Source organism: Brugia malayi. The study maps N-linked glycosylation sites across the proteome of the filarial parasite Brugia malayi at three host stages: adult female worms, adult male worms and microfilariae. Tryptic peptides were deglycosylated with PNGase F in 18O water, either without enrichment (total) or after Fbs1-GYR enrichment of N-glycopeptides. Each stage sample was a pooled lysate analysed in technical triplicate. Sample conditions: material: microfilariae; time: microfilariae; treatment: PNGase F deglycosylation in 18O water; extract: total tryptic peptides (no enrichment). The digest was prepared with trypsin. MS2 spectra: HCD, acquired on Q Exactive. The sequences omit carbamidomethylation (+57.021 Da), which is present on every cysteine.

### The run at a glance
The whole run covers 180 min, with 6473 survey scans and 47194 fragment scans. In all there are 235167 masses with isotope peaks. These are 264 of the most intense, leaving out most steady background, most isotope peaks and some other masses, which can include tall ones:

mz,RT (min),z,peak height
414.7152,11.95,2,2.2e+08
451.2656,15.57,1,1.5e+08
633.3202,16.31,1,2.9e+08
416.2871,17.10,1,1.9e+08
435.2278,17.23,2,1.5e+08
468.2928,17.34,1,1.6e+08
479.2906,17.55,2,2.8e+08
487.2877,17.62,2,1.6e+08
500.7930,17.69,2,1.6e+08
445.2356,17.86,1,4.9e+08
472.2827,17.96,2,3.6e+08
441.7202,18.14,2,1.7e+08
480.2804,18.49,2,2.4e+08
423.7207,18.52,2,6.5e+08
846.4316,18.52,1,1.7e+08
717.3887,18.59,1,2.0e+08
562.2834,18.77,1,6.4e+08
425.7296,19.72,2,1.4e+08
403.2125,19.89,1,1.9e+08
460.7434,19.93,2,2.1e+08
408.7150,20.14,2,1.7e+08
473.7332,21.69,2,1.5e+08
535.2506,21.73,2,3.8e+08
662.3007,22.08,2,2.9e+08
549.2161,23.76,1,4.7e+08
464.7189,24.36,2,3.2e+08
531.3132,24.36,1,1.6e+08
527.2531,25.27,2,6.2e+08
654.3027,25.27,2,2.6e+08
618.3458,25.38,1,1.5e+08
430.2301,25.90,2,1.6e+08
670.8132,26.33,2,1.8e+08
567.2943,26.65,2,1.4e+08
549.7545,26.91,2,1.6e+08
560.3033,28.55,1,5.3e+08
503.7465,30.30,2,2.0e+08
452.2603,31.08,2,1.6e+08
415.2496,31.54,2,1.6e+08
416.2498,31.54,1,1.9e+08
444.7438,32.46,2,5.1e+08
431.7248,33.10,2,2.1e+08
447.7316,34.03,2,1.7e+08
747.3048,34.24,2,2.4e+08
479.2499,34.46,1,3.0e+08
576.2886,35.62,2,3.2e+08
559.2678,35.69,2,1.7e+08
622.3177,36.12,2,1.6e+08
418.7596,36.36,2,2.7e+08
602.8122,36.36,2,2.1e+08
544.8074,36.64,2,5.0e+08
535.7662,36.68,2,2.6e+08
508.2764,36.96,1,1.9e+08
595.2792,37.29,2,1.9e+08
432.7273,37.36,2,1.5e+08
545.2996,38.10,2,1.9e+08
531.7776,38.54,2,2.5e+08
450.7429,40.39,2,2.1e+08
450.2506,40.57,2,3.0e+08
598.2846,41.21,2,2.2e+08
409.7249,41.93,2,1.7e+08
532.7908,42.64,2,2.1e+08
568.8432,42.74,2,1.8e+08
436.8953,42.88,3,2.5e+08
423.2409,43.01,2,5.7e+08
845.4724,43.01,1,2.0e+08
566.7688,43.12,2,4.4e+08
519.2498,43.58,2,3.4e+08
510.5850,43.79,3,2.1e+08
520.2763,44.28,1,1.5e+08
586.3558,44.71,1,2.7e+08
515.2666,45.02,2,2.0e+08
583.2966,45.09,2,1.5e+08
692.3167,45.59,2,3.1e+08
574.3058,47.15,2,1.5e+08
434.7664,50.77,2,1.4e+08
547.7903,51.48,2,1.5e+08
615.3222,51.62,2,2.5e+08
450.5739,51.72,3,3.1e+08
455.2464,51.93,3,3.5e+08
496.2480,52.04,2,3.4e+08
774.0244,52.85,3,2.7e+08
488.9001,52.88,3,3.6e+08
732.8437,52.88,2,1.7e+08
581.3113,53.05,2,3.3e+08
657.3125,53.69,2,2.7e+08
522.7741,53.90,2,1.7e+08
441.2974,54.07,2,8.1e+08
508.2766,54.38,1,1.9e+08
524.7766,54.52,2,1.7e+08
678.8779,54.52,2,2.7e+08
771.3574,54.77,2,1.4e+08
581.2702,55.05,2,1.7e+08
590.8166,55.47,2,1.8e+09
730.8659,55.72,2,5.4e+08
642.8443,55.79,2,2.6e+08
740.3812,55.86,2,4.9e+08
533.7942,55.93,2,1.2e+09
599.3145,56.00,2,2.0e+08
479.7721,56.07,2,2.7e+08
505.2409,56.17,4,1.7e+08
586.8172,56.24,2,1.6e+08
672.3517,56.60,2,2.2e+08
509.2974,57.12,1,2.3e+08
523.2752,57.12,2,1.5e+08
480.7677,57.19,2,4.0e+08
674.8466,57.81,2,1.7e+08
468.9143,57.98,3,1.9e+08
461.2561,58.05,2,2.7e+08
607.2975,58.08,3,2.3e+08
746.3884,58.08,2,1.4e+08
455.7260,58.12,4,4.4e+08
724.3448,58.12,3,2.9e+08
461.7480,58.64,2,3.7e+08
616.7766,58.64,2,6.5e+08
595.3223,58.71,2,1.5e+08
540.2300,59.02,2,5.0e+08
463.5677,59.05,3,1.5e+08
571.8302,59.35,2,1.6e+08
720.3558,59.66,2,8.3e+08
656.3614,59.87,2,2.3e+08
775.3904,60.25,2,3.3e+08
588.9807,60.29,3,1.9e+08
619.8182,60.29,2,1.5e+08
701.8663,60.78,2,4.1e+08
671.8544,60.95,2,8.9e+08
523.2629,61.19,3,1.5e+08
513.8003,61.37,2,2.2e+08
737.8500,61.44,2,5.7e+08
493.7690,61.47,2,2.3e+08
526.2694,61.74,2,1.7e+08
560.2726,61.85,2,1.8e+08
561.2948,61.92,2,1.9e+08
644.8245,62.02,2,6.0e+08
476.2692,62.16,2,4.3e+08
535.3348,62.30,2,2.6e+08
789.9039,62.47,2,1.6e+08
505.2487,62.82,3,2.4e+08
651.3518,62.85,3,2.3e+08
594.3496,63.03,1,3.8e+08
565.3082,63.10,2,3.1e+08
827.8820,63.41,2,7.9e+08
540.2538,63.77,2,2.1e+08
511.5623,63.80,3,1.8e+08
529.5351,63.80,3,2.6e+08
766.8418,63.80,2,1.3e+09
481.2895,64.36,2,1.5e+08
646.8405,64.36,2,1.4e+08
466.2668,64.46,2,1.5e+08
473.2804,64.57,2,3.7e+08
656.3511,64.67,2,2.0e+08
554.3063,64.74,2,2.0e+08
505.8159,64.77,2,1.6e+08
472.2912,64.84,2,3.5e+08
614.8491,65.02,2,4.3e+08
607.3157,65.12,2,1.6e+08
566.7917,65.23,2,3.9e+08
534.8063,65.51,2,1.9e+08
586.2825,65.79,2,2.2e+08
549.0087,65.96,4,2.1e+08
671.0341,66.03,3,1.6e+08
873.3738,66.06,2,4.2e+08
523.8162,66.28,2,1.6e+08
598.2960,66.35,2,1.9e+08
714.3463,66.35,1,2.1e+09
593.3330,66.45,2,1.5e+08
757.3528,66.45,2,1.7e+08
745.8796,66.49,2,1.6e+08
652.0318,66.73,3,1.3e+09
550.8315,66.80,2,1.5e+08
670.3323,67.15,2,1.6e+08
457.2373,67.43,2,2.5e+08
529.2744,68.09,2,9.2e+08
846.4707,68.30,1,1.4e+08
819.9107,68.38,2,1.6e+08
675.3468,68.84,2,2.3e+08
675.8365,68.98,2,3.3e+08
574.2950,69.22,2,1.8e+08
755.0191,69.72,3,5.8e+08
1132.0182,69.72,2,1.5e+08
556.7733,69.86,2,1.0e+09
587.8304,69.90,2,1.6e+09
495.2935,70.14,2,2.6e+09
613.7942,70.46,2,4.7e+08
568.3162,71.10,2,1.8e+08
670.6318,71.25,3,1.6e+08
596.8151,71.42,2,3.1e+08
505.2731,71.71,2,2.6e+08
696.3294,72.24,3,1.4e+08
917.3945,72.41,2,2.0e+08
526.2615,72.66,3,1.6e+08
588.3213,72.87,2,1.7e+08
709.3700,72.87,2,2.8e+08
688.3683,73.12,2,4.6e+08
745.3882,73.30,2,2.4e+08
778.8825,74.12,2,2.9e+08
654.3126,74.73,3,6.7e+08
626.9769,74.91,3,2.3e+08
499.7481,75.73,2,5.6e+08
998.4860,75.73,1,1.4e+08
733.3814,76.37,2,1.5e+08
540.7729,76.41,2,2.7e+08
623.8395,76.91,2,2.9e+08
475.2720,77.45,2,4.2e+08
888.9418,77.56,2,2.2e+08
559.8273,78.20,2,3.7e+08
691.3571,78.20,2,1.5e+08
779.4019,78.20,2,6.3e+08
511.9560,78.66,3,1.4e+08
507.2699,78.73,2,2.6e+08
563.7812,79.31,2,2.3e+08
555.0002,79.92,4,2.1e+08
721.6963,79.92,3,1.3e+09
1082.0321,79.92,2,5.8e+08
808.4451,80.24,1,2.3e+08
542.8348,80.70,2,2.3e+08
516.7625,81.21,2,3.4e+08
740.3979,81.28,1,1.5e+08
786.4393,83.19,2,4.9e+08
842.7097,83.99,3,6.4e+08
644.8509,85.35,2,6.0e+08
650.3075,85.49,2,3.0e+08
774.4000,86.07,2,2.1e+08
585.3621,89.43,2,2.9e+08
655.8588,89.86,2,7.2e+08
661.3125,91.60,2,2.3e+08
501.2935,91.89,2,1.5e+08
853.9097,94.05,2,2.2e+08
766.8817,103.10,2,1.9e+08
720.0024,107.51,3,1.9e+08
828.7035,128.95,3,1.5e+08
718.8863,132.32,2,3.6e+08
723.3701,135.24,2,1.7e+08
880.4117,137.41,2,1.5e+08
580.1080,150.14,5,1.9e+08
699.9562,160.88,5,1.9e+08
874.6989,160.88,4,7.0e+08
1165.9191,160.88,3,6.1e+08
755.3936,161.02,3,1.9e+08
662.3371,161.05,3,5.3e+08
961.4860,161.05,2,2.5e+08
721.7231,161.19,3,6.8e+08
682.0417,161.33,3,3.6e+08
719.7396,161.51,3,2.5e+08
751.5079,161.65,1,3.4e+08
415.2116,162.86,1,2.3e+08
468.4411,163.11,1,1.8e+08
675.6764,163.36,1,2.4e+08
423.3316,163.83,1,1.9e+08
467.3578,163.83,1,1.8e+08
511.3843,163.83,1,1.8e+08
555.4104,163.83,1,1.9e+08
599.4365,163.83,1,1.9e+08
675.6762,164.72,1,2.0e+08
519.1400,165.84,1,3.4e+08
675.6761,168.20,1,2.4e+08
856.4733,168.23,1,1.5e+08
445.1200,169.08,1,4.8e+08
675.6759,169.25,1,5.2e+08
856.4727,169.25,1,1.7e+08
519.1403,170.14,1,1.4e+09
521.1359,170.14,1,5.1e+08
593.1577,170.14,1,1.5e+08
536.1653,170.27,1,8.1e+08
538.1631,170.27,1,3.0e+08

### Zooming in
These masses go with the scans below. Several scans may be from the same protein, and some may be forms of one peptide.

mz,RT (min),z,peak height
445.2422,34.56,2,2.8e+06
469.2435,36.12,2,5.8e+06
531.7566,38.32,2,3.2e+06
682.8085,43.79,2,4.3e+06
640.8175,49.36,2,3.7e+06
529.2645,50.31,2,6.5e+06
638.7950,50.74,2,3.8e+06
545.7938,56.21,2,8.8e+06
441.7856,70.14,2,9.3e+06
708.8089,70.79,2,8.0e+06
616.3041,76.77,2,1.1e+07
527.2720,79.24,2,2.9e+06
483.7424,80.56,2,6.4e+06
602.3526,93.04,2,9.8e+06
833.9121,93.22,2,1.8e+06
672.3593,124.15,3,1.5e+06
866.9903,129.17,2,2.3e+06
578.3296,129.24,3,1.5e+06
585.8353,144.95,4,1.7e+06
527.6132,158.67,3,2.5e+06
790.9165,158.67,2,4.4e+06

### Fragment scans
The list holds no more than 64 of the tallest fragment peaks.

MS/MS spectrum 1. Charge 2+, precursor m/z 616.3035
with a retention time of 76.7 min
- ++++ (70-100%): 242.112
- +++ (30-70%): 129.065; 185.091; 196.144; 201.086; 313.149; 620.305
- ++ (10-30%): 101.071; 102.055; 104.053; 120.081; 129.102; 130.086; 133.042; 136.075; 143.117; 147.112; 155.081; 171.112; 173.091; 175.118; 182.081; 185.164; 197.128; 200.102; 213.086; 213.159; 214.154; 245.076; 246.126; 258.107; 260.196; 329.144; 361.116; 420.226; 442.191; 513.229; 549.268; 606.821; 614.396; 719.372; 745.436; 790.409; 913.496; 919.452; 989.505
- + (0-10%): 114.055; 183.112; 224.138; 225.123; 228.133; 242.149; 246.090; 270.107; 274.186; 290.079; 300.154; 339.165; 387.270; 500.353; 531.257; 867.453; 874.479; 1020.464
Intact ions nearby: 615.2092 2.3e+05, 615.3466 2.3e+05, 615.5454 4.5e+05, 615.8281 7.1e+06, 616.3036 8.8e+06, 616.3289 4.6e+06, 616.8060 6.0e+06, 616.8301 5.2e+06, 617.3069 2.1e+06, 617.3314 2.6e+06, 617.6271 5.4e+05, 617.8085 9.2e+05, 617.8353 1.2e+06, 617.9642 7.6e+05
Matched peaks: 102.055 E immonium; 114.055 b1; 129.102 y1-H2O; 130.086 y1-NH3; 133.042 C(cam) immonium; 147.112 y1; 185.091 b2; 200.102 int. AGA; 242.112 b3; 242.149 int. AVA; 258.107 int. GAE; 260.196 y2; 300.154 int. EAV; 313.149 b4; 329.144 int. AGAE; 361.116 int. AEC; 420.226 y3; 442.191 b5; 513.229 b6; 531.257 y4-H2O; 549.268 y4; 620.305 y5; 719.372 y6; 790.409 y7; 919.452 y8
Assignment: [+42.0106]-AAGAEAVAECLK
Est. probability: 0.99

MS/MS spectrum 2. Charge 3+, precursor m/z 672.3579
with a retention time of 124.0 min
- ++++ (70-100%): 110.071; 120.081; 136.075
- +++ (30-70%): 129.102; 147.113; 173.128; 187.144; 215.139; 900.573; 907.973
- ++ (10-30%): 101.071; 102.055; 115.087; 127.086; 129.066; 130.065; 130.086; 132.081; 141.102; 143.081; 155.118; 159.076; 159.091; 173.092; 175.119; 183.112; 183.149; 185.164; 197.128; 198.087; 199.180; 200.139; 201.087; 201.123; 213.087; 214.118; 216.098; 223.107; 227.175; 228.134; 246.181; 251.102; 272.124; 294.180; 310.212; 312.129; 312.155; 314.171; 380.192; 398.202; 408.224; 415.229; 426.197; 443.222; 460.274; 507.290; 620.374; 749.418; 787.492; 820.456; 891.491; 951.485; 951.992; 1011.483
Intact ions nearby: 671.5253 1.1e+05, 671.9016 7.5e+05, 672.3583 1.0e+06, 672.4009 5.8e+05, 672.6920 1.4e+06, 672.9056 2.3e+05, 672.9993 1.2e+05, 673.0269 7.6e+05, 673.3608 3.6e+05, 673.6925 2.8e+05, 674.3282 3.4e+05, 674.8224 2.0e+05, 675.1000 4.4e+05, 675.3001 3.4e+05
Matched peaks: 101.071 Q immonium; 102.055 E immonium; 110.071 H immonium; 115.087 int. AA-CO; 120.081 F immonium; 129.102 y1-H2O; 130.086 y1-NH3; 136.075 Y immonium; 143.081 int. AA; 147.113 y1; 173.092 int. AE-CO; 173.128 a2; 183.112 b2-H2O; 201.087 int. AE; 201.123 b2; 213.087 int. PD; 214.118 int. VN; 223.107 int. SY-CO; 251.102 int. SY; 272.124 int. AAE; 294.180 y2; 312.155 int. PDV; 314.171 int. AEI; 408.224 y3; 507.290 y4; 620.374 y5; 749.418 y6; 820.456 y7; 891.491 y8; 907.973 y16++; 951.485 y17++; 951.992 y17++ M+1; 1011.483 b9
Assignment: LSYAQHPDVIAAEIVNFK
Est. probability: 0.99
Likely also present: GGTNIITLLDVVK, 2+, precursor 671.90. Ions: 216.098 b3; 246.181 y2; 443.222 b5; 460.274 y4; 787.492 y7; 900.573 y8

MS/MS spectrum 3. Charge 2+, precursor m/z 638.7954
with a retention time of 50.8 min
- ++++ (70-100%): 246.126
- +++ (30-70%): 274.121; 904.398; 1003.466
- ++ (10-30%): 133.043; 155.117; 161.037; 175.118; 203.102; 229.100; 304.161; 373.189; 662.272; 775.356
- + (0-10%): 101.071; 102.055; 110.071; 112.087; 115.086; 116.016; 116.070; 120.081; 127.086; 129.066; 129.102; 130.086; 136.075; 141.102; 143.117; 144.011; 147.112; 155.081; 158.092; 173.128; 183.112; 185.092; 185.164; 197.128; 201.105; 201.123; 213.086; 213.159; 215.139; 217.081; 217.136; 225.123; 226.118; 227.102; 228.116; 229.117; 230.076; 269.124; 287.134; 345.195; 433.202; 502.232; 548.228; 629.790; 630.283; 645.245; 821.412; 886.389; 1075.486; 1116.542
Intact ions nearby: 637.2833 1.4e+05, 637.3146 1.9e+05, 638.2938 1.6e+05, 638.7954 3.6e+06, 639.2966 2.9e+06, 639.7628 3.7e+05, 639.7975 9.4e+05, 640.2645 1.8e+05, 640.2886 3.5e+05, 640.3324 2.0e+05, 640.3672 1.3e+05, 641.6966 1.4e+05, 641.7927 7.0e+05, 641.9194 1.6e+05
Matched peaks: 102.055 E immonium; 112.087 R-NH3 immonium; 133.043 a1; 158.092 y1-NH3; 175.118 y1; 185.164 int. LV-CO; 201.123 int. VE-CO; 213.159 int. LV; 229.117 int. VE; 230.076 int. ND; 246.126 a2; 274.121 b2; 287.134 y2-NH3; 304.161 y2; 345.195 a3; 373.189 b3; 433.202 y3; 502.232 b4; 548.228 y4; 629.790 prec-H2O++; 630.283 prec-NH3++; 645.245 y5-NH3; 662.272 y5; 775.356 y6; 886.389 y7-H2O; 904.398 y7; 1003.466 y8; 1116.542 y9
Assignment: CLVEINDEER
Est. probability: 0.99

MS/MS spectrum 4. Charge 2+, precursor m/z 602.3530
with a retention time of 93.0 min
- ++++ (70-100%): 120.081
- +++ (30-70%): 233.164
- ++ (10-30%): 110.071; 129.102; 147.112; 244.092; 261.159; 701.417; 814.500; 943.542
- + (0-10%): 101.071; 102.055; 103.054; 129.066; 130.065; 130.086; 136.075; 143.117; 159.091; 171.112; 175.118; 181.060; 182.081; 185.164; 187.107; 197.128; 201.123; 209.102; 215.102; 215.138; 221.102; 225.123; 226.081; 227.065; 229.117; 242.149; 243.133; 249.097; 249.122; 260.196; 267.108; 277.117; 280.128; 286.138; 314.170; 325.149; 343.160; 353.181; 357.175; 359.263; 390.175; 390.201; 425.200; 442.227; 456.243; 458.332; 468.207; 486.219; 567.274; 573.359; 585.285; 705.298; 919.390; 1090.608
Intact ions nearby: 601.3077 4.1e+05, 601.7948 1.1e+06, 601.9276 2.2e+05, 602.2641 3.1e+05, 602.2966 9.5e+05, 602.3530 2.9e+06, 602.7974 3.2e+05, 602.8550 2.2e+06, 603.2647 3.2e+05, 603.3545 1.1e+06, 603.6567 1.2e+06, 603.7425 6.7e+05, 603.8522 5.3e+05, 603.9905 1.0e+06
Matched peaks: 101.071 Q immonium; 102.055 E immonium; 120.081 F immonium; 129.102 y1-H2O; 130.086 y1-NH3; 147.112 y1; 187.107 int. DV-CO; 215.102 int. DV; 215.138 int. EI-CO; 225.123 int. EI-H2O; 233.164 a2; 242.149 int. IQ; 243.133 int. EI; 244.092 int. QD; 249.122 int. FE-CO; 260.196 y2; 261.159 b2; 277.117 int. FE; 314.170 int. DVV; 343.160 int. QDV; 357.175 int. IQD; 359.263 y3; 390.201 b3; 442.227 int. QDVV; 456.243 int. IQDV; 458.332 y4; 486.219 int. EIQD; 573.359 y5; 701.417 y6; 814.500 y7; 943.542 y8; 1090.608 y9
Assignment: LFEIQDVVLK
Est. probability: 0.99

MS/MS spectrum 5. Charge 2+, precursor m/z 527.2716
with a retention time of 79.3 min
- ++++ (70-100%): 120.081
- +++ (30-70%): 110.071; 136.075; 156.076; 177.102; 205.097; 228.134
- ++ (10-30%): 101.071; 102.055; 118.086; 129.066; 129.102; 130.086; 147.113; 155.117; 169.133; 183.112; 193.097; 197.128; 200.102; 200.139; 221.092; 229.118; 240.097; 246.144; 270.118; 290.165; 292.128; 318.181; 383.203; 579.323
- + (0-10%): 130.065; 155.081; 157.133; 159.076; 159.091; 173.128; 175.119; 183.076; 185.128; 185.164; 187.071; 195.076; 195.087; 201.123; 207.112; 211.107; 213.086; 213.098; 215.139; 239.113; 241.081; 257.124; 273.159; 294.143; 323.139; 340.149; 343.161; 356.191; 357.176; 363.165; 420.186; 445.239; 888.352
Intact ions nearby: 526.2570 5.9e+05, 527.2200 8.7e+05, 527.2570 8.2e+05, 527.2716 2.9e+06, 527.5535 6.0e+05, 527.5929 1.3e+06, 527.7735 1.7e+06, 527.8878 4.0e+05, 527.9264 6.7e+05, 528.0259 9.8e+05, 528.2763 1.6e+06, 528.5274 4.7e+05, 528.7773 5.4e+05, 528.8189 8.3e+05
Matched peaks: 101.071 Q immonium; 118.086 y1; 120.081 F immonium; 136.075 Y immonium; 177.102 a2; 205.097 b2; 228.134 y2-H2O; 229.118 y2-NH3; 246.144 y2; 292.128 int. AGY; 318.181 b3; 356.191 y3-H2O; 357.176 y3-NH3; 363.165 int. YAQ; 420.186 int. GYAQ; 445.239 y4
Assignment: GFLAGYAQQV
Est. probability: 0.98

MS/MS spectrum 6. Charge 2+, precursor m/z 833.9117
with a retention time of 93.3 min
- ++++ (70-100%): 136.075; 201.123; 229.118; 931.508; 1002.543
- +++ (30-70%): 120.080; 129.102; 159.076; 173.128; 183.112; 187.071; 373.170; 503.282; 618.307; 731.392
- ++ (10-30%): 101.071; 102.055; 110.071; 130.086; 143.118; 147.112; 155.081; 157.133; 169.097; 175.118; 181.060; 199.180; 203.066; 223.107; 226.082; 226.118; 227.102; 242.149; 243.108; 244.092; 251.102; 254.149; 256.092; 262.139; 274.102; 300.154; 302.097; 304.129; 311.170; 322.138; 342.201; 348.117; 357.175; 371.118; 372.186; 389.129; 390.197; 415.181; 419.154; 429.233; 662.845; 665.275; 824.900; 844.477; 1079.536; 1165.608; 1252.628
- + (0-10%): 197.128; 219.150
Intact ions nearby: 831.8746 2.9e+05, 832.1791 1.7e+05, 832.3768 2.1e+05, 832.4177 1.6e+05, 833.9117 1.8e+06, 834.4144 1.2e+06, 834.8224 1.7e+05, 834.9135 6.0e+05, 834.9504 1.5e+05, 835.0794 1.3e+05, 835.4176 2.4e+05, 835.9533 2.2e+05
Matched peaks: 101.071 Q immonium; 129.102 y1-H2O; 130.086 y1-NH3; 136.075 Y immonium; 147.112 y1; 159.076 int. AS; 187.071 int. DA; 201.123 a2; 203.066 int. DS; 223.107 int. SY-CO; 229.118 b2; 242.149 int. LQ; 244.092 int. QD; 251.102 int. SY; 256.092 int. ADS-H2O; 262.139 y2; 274.102 int. ADS; 300.154 b3; 302.097 int. DAD; 304.129 int. SYA-H2O; 322.138 int. SYA; 342.201 int. LID; 357.175 int. DLQ; 372.186 y3-H2O; 373.170 y3-NH3; 389.129 int. DADS; 390.197 y3; 415.181 b4; 429.233 int. SLID; 503.282 y4; 618.307 y5; 665.275 b6; 731.392 y6; 824.900 prec-H2O++; 844.477 y7; 931.508 y8; 1002.543 y9; 1165.608 y10; 1252.628 y11
Assignment: LDADSYASLIDLQDK
Est. probability: 0.99

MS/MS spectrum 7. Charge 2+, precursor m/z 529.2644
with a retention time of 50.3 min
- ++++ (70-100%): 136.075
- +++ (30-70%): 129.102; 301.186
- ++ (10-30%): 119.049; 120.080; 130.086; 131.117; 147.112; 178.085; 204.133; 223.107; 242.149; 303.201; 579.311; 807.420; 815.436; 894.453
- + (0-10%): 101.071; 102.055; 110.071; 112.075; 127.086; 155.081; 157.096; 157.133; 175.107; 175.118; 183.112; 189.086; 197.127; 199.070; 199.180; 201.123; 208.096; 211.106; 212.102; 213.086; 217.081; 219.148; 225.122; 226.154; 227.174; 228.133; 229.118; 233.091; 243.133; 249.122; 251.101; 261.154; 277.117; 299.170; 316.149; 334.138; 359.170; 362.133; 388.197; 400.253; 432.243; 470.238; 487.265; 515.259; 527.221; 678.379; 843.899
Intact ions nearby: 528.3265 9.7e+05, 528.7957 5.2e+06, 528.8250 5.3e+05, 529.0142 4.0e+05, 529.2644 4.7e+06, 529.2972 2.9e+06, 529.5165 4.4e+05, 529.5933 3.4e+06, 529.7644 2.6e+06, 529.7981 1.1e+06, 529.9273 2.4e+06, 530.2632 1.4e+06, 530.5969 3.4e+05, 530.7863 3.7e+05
Matched peaks: 102.055 E immonium; 120.080 F immonium; 129.102 y1-H2O; 130.086 y1-NH3; 136.075 Y immonium; 147.112 y1; 157.096 int. GV; 189.086 int. SE-CO; 199.070 int. SE-H2O; 201.123 int. EV-CO; 211.106 int. EV-H2O; 217.081 int. SE; 223.107 a2; 229.118 int. EV; 233.091 b2-H2O; 249.122 int. FE-CO; 251.101 b2; 277.117 int. FE; 303.201 y3; 316.149 int. SEV; 334.138 int. FEG; 362.133 b3-H2O; 432.243 y4; 579.311 y5; 678.379 y6; 807.420 y7; 894.453 y8
Assignment: YSEVFEGVK
Est. probability: 0.99
Likely also present: IQGPNFVPGK, 2+, precursor 528.80. Ions: 204.133 y2; 242.149 b2; 299.170 b3; 301.186 y3; 400.253 y4; 815.436 y8

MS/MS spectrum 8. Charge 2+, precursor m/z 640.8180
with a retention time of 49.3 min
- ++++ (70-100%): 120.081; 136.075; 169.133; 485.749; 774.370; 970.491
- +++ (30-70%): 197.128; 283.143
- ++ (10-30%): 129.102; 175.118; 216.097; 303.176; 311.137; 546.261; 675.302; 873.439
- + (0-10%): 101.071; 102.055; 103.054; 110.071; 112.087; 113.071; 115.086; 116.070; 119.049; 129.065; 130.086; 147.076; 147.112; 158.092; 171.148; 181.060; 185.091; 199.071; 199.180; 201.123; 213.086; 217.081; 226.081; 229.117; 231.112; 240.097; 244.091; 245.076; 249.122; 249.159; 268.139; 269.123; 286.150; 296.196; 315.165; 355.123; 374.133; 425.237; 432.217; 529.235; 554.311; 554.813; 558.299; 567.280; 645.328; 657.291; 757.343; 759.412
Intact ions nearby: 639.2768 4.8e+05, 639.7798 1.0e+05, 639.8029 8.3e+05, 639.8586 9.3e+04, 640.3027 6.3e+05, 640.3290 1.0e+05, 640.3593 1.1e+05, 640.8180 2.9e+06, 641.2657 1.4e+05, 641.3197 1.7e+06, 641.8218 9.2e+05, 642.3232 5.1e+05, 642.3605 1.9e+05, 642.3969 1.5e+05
Matched peaks: 101.071 Q immonium; 102.055 E immonium; 112.087 R-NH3 immonium; 120.081 F immonium; 136.075 Y immonium; 158.092 y1-NH3; 169.133 int. PV-CO; 175.118 y1; 197.128 int. PV; 201.123 int. VE-CO; 216.097 int. EN-CO; 226.081 int. EN-H2O; 229.117 int. VE; 244.091 int. EN; 283.143 a2; 286.150 y2-NH3; 296.196 int. PVV; 303.176 y2; 311.137 b2; 425.237 int. PVVE; 432.217 y3; 485.749 y8++; 529.235 y4-NH3; 546.261 y4; 567.280 y9++; 657.291 y5-H2O; 675.302 y5; 757.343 y6-NH3; 774.370 y6; 873.439 y7; 970.491 y8
Assignment: FYPVVENEQR
Est. probability: 0.99

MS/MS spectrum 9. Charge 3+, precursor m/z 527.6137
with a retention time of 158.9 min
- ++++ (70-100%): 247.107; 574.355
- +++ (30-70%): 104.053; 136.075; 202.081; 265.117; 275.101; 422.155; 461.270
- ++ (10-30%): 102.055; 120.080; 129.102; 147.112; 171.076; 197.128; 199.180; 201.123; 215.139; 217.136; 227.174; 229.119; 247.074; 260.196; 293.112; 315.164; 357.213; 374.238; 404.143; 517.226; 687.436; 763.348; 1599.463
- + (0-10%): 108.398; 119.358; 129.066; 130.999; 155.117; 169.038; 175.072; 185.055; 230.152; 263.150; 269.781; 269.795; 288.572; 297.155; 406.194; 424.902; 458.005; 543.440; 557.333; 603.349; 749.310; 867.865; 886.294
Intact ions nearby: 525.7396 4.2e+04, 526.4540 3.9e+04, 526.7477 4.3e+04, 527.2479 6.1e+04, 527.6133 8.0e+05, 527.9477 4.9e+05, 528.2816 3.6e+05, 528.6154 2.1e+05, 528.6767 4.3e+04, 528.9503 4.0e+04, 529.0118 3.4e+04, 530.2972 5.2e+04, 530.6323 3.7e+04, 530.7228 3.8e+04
Matched peaks: 102.055 a1; 104.053 M immonium; 129.102 y1-H2O; 136.075 Y immonium; 147.112 y1; 199.180 int. II-CO; 201.123 int. LS; 202.081 int. SN; 227.174 int. II; 229.119 int. ID; 247.074 int. DM; 260.196 y2; 265.117 a2; 275.101 b2-H2O; 293.112 b2; 297.155 int. LSN-H2O; 315.164 int. LSN; 357.213 y3-NH3; 374.238 y3; 404.143 b3-H2O; 406.194 int. YEI; 422.155 b3; 461.270 y4; 517.226 b4-H2O; 574.355 y5; 687.436 y6; 763.348 b6
Assignment: EYEIIDMLLSNLK
Est. probability: 0.99

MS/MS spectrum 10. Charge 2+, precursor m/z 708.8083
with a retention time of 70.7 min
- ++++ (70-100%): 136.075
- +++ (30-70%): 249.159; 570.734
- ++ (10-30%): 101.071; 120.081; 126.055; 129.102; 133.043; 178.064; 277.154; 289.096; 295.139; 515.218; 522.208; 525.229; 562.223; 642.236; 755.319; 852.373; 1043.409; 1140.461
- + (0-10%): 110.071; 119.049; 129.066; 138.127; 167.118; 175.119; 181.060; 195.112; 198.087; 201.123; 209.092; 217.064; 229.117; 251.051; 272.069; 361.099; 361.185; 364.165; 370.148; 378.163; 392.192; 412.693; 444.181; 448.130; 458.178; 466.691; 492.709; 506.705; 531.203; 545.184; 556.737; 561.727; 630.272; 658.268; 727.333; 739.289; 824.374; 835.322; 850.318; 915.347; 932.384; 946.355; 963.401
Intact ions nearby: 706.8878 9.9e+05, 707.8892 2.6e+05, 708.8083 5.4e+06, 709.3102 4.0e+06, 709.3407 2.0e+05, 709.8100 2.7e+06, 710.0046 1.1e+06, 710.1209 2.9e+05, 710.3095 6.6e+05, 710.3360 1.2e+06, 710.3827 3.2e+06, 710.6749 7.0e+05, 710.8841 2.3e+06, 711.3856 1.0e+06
Matched peaks: no ion series assigned
Assignment: unidentified

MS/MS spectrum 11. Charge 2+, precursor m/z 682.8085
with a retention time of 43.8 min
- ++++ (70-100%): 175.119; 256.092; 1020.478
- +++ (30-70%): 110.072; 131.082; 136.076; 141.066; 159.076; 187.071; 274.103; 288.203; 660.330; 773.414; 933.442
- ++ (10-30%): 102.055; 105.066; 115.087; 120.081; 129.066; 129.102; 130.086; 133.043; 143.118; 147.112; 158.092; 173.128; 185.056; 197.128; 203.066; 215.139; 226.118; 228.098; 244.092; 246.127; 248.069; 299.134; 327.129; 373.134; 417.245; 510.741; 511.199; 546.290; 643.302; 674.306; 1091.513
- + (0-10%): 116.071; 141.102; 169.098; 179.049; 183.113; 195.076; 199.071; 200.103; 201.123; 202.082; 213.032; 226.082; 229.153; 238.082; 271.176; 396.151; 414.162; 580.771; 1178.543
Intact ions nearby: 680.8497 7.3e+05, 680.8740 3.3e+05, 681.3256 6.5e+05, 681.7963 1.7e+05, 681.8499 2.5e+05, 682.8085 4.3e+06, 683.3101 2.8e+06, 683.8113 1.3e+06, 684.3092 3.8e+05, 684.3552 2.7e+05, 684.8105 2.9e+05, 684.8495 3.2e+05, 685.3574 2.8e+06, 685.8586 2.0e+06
Matched peaks: 102.055 E immonium; 133.043 C(cam) immonium; 158.092 y1-NH3; 159.076 a2; 175.119 y1; 185.056 int. DS-H2O; 187.071 b2; 203.066 int. DS; 226.082 int. NE-H2O; 244.092 int. NE; 248.069 int. SC; 256.092 b3-H2O; 271.176 y2-NH3; 274.103 b3; 288.203 y2; 327.129 b4-H2O; 373.134 int. NEE; 414.162 b5-H2O; 417.245 y3; 510.741 y8++; 546.290 y4; 580.771 y10-H2O++; 643.302 y5-NH3; 660.330 y5; 773.414 y6; 933.442 y7; 1020.478 y8; 1091.513 y9; 1178.543 y10
Assignment: ADSASCINEEIR
Est. probability: 0.99

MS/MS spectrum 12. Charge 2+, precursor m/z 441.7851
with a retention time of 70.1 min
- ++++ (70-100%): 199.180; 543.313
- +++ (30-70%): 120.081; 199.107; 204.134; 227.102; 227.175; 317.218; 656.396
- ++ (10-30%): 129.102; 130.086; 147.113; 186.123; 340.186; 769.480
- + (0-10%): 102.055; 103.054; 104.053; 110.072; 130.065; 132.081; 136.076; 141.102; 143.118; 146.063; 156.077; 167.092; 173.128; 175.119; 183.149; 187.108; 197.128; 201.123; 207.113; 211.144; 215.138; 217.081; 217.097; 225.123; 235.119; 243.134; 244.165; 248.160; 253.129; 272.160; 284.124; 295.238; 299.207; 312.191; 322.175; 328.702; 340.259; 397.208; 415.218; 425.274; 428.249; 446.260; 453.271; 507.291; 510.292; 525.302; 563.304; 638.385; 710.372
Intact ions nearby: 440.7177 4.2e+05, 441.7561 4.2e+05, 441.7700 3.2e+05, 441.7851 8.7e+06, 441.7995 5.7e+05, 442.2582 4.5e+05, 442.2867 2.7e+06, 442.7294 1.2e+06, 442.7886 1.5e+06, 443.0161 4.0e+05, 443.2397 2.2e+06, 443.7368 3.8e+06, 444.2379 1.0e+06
Matched peaks: 102.055 E immonium; 129.102 y1-H2O; 130.086 y1-NH3; 147.113 y1; 183.149 int. IP-CO; 186.123 y2-H2O; 187.108 y2-NH3; 199.107 int. PE-CO; 199.180 a2; 204.134 y2; 211.144 int. IP; 215.138 int. EL-CO; 225.123 int. EL-H2O; 227.102 int. PE; 227.175 b2; 243.134 int. EL; 272.160 y5++; 299.207 y3-H2O; 317.218 y3; 322.175 int. IPE-H2O; 328.702 y6++; 340.186 int. IPE; 340.259 b3; 397.208 int. PELG; 428.249 y4-H2O; 446.260 y4; 453.271 int. LIPE; 525.302 y5-H2O; 543.313 y5; 638.385 y6-H2O; 656.396 y6; 769.480 y7
Assignment: ILIPELGK
Est. probability: 0.99

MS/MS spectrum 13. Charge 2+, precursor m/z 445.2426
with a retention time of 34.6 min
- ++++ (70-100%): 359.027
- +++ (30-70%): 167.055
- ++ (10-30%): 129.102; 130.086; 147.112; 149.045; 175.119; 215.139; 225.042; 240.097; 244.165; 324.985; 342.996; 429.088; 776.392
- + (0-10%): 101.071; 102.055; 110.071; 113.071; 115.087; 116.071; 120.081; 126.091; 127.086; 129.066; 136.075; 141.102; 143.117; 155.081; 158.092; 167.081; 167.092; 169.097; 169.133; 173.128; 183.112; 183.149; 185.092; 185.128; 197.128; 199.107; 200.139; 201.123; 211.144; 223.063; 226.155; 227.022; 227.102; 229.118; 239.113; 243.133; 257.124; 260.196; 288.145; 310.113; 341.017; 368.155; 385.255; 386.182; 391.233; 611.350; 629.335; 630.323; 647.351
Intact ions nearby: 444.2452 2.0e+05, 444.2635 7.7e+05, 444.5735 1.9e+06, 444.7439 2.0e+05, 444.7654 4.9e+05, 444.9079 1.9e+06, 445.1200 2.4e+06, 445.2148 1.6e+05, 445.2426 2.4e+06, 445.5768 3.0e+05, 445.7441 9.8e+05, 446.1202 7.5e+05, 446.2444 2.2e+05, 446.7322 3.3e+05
Matched peaks: 101.071 Q immonium; 102.055 E immonium; 120.081 F immonium; 129.102 y1-H2O; 130.086 y1-NH3; 147.112 y1; 215.139 a2; 226.155 y2-H2O; 243.133 b2; 244.165 y2; 391.233 y3; 630.323 y5-NH3; 647.351 y5; 776.392 y6
Assignment: IEQQFPK
Est. probability: 0.85
Also possible: another sequence or form (0.15)

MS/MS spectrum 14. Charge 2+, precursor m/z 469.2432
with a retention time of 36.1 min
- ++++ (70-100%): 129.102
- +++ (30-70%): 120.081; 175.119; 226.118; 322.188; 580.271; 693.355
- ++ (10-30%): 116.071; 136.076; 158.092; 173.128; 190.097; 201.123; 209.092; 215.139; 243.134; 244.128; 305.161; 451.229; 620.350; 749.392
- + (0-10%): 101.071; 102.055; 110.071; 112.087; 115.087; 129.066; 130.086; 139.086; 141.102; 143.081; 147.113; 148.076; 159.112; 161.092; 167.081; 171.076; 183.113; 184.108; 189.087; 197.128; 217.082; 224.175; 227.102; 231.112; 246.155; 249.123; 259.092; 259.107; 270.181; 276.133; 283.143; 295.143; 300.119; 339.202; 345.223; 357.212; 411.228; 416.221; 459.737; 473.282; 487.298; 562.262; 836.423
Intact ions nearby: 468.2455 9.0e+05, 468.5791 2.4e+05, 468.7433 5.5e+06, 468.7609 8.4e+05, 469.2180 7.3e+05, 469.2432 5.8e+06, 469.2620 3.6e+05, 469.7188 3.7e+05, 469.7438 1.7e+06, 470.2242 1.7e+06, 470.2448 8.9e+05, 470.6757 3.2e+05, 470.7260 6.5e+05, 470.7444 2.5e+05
Matched peaks: 101.071 Q immonium; 102.055 E immonium; 112.087 R-NH3 immonium; 120.081 F immonium; 158.092 y1-NH3; 161.092 a2; 171.076 b2-H2O; 175.119 y1; 189.087 b2; 246.155 y2; 300.119 b3-H2O; 345.223 y3; 473.282 y4; 620.350 y5; 749.392 y6; 836.423 y7
Assignment: TSEFQVAR
Est. probability: 0.90
Likely also present: DKLEEFR, 2+, precursor 468.74. Ions: 244.128 b2; 322.188 y2; 357.212 b3; 451.229 y3; 580.271 y4; 693.355 y5

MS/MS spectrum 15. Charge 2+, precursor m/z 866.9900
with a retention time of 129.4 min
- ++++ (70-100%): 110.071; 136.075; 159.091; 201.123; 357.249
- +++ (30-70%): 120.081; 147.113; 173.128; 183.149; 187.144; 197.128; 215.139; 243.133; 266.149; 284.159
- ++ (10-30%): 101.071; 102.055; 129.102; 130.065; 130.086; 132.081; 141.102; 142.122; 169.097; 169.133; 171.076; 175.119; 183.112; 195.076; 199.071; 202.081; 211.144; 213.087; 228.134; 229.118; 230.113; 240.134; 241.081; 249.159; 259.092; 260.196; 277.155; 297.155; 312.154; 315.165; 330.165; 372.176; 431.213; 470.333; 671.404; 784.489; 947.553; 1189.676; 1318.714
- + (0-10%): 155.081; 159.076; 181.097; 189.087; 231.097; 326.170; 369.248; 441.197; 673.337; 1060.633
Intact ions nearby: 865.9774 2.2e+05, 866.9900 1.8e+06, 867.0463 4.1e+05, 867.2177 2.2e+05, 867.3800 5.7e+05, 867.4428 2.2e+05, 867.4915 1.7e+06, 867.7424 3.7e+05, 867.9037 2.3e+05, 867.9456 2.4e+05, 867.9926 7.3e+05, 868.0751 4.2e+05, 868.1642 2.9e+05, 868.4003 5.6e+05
Matched peaks: 102.055 E immonium; 129.102 y1-H2O; 130.086 y1-NH3; 136.075 Y immonium; 147.113 y1; 187.144 a2; 197.128 b2-H2O; 215.139 b2; 260.196 y2; 284.159 b3-H2O; 297.155 int. LNS-H2O; 312.154 int. SLE-H2O; 315.165 int. LNS; 330.165 int. SLE; 357.249 y3; 372.176 int. LEE; 431.213 int. TSLE; 470.333 y4; 671.404 y6; 673.337 b6; 784.489 y7; 947.553 y8; 1060.633 y9; 1189.676 y10; 1318.714 y11
Assignment: ITSLEEIYLNSLPIK
Est. probability: 0.99

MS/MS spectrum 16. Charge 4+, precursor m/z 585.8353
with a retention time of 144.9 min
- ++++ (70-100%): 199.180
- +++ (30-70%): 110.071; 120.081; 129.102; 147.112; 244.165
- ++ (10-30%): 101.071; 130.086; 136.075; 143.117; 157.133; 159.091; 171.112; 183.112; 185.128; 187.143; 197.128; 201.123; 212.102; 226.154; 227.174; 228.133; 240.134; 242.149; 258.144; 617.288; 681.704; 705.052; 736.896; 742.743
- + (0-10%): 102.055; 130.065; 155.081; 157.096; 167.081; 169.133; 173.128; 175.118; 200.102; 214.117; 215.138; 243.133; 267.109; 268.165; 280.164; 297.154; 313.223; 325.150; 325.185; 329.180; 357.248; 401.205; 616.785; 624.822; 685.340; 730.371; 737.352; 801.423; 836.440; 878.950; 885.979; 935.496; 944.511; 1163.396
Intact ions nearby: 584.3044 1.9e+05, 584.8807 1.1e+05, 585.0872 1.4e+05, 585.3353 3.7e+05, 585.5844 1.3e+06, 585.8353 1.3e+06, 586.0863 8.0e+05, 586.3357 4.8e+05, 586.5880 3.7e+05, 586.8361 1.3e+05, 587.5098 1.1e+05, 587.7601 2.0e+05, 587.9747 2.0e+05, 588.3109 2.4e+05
Matched peaks: no ion series assigned
Assignment: no confident match

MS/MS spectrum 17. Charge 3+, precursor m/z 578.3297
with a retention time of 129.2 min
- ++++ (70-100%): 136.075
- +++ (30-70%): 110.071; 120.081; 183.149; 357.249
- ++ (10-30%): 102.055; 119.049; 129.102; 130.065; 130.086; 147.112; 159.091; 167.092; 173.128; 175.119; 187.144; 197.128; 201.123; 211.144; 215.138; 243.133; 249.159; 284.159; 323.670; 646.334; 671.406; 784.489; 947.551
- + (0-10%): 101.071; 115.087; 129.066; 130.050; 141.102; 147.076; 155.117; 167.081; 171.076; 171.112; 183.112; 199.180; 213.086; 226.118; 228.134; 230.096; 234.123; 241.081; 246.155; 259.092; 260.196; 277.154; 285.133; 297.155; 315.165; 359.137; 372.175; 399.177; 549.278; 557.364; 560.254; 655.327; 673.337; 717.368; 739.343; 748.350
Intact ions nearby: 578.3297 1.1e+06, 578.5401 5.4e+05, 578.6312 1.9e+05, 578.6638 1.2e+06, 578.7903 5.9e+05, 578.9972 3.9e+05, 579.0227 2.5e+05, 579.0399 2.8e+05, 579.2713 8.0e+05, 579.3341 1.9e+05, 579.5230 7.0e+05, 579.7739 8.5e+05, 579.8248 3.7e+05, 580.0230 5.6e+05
The same neutral mass as scan 15, at another charge and at about the same time. Shared peaks include scan 15's b2, b6, y1, y2, y3, y6, y7 and y8.
Matched peaks: 102.055 E immonium; 129.102 y1-H2O; 130.086 y1-NH3; 136.075 Y immonium; 147.112 y1; 187.144 a2; 197.128 b2-H2O; 215.138 b2; 260.196 y2; 284.159 b3-H2O; 297.155 int. LNS-H2O; 315.165 int. LNS; 357.249 y3; 372.175 int. LEE; 557.364 y5; 655.327 b6-H2O; 671.406 y6; 673.337 b6; 784.489 y7; 947.551 y8
Assignment: ITSLEEIYLNSLPIK
Est. probability: 0.99

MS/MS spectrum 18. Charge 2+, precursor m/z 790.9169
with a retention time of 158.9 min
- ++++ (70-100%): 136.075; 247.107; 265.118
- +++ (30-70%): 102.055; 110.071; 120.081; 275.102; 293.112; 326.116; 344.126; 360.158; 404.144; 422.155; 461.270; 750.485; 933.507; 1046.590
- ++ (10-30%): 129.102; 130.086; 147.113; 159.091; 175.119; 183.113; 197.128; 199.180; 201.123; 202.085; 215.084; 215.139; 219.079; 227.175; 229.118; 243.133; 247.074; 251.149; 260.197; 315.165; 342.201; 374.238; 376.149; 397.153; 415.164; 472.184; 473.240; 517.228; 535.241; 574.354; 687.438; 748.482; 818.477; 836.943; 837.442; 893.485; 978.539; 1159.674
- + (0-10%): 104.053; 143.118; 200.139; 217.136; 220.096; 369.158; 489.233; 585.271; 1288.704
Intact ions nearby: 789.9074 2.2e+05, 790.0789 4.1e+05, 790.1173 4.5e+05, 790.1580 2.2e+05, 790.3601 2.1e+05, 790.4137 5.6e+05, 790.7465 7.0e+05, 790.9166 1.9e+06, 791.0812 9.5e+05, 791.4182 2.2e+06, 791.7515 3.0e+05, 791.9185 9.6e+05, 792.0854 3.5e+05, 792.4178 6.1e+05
Same neutral mass as scan 9, at another charge and at about the same time. Shared peaks include that scan's b2, b3, y1, y2, y3, y4, y5 and y6.
Matched peaks: 102.055 a1; 104.053 M immonium; 129.102 y1-H2O; 130.086 y1-NH3; 136.075 Y immonium; 147.113 y1; 183.113 int. LS-H2O; 199.180 int. II-CO; 201.123 int. LS; 215.139 int. EI-CO; 219.079 int. DM-CO; 227.175 int. II; 229.118 int. ID; 243.133 int. EI; 247.074 int. DM; 260.197 y2; 265.118 a2; 275.102 b2-H2O; 293.112 b2; 315.165 int. LSN; 342.201 int. IID; 360.158 int. IDM; 374.238 y3; 404.144 b3-H2O; 422.155 b3; 461.270 y4; 473.240 int. IIDM; 517.228 b4-H2O; 535.241 b4; 574.354 y5; 687.438 y6; 818.477 y7; 933.507 y8; 1046.590 y9; 1159.674 y10; 1288.704 y11
Assignment: EYEIIDMLLSNLK
Est. probability: 0.99

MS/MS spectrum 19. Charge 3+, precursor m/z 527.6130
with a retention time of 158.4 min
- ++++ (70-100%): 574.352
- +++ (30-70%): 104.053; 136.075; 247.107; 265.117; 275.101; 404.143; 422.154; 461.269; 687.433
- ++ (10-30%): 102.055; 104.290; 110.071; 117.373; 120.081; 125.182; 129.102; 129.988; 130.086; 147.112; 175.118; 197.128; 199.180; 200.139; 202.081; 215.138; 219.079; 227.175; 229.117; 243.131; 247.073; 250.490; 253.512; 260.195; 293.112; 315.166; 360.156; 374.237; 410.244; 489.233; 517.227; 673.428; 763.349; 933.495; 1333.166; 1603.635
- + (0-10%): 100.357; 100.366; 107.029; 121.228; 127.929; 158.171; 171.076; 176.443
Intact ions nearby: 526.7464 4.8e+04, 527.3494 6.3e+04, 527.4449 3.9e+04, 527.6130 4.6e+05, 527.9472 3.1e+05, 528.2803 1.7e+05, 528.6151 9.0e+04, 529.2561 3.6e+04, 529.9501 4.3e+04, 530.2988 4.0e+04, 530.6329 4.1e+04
The same neutral mass as scan 18, at another charge. Shared peaks include scan 18's b3, y1, y2, y3, y4, y5, y6 and y8.
Matched peaks: 102.055 a1; 104.053 M immonium; 129.102 y1-H2O; 130.086 y1-NH3; 136.075 Y immonium; 147.112 y1; 199.180 int. II-CO; 202.081 int. SN; 215.138 int. EI-CO; 219.079 int. DM-CO; 227.175 int. II; 229.117 int. ID; 243.131 int. EI; 247.073 int. DM; 260.195 y2; 265.117 a2; 275.101 b2-H2O; 293.112 b2; 315.166 int. LSN; 360.156 int. IDM; 374.237 y3; 404.143 b3-H2O; 422.154 b3; 461.269 y4; 517.227 b4-H2O; 574.352 y5; 687.433 y6; 763.349 b6; 933.495 y8
Assignment: EYEIIDMLLSNLK
Est. probability: 0.99

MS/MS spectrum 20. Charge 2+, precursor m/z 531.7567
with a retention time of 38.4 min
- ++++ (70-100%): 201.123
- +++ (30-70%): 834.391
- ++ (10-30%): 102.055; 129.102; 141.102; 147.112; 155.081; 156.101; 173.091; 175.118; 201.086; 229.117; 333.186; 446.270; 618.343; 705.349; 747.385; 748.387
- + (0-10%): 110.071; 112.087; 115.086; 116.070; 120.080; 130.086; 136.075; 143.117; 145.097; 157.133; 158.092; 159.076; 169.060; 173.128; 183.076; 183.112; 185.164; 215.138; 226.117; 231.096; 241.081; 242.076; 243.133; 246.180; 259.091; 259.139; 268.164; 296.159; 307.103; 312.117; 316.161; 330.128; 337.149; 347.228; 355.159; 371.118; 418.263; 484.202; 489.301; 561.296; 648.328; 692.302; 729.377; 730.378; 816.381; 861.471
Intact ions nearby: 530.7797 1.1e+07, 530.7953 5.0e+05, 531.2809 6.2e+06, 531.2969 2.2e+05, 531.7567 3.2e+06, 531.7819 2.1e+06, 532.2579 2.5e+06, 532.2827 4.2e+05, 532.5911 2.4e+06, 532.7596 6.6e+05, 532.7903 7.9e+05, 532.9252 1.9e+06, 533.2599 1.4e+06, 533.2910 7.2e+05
Matched peaks: 102.055 E immonium; 112.087 R-NH3 immonium; 158.092 y1-NH3; 159.076 int. GT; 175.118 y1; 201.123 a2; 215.138 int. IE-CO; 229.117 b2; 243.133 int. IE; 259.139 y2-NH3; 316.161 y3-NH3; 333.186 y3; 446.270 y4; 484.202 b5-H2O; 561.296 y5; 648.328 y6; 705.349 y7; 816.381 y8-H2O; 834.391 y8
Assignment: DIEGSDIGTR
Est. probability: 0.99

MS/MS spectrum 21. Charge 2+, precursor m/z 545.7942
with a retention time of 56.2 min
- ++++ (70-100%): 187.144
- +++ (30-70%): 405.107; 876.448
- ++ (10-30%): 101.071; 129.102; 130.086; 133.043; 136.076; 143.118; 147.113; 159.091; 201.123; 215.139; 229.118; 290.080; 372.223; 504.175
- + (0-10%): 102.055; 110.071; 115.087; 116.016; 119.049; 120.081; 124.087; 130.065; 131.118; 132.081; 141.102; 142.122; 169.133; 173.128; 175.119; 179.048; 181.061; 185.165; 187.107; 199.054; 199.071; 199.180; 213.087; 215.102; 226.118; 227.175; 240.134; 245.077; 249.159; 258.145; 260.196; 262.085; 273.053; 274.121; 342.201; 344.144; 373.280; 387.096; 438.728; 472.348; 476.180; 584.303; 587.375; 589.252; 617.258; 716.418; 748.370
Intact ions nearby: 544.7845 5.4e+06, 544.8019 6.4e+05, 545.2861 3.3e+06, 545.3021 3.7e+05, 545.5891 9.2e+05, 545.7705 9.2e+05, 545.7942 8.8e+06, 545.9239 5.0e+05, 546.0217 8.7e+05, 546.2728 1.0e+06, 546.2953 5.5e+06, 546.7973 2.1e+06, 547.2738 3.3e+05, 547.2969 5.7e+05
Matched peaks: 102.055 E immonium; 129.102 y1-H2O; 130.086 y1-NH3; 133.043 C(cam) immonium; 147.113 y1; 187.144 a2; 215.139 b2; 260.196 y2; 344.144 int. EDV; 373.280 y3; 387.096 int. CED-H2O; 405.107 int. CED; 438.728 y7++; 472.348 y4; 504.175 int. CEDV; 587.375 y5; 716.418 y6; 876.448 y7
Assignment: TLCEDVIIK
Est. probability: 0.99

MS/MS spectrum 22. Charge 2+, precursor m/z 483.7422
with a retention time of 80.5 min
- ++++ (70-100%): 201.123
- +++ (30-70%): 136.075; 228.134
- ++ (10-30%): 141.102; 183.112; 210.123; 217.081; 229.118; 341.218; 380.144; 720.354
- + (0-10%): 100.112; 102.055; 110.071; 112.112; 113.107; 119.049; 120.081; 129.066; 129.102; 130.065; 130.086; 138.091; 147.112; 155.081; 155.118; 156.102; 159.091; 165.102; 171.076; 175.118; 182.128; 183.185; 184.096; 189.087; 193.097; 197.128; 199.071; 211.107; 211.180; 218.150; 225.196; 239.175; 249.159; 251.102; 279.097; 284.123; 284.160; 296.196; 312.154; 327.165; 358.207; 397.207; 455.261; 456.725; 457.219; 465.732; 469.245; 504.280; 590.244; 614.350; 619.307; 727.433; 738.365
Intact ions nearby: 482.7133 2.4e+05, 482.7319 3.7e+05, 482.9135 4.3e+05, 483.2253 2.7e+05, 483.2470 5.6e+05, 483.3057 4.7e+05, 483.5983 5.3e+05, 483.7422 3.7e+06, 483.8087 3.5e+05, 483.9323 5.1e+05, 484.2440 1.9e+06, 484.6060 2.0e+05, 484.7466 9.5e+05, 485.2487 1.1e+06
Matched peaks: no ion series assigned
Assignment: unidentified

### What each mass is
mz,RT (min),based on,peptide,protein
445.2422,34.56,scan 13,IEQQFPK,bma-fars-3
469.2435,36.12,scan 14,TSEFQVAR,bma-fars-3
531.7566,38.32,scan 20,DIEGSDIGTR,bma-xpo-2
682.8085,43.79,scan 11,ADSASCINEEIR,bma-xpo-2
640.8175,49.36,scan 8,FYPVVENEQR,bma-kin-3
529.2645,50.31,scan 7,YSEVFEGVK,bma-kin-3
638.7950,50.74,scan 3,CLVEINDEER,bma-xpo-2
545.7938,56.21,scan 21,TLCEDVIIK,bma-xpo-2
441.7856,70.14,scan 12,ILIPELGK,bma-xpo-2
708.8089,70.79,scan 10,unknown,-
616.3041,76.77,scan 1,[+42.0106]-AAGAEAVAECLK,bma-xpo-2
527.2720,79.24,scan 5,GFLAGYAQQV,bma-xpo-2
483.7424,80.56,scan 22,unknown,-
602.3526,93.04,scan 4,LFEIQDVVLK,bma-fars-3
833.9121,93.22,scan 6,LDADSYASLIDLQDK,bma-fars-3
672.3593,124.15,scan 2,LSYAQHPDVIAAEIVNFK,bma-xpo-2
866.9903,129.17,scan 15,ITSLEEIYLNSLPIK,bma-rps-2
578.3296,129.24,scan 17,ITSLEEIYLNSLPIK,bma-rps-2
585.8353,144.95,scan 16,unknown,-
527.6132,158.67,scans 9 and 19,EYEIIDMLLSNLK,bma-rps-2
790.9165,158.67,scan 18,EYEIIDMLLSNLK,bma-rps-2

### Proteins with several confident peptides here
- Scans 1, 2, 3, 5, 11, 12, 20 and 21: 8 peptides of Exportin-2 (bma-xpo-2, A0A0J9XM89). These scans cover residues 2-13, 77-86, 357-365, 388-397, 841-848, 927-944 and 960-981 of its 981 residues.
- Scans 4, 6, 13 and 14: 4 peptides of Phenylalanine--tRNA ligase beta subunit (bma-fars-3, A0A0I9R2Y5). These scans cover residues 134-148, 389-395, 456-463 and 486-495 of its 602 residues.
- Scans 7 and 8: 2 peptides of Casein kinase II subunit alpha (bma-kin-3, A0A0K0J2Q0). These scans cover residues 61-69 and 335-344 of its 389 residues.
- Scans 9, 15, 17, 18 and 19: 2 peptides of Small ribosomal subunit protein uS5 (bma-rps-2, A0A0J9Y3C2). These scans cover residues 65-92 of its 270 residues.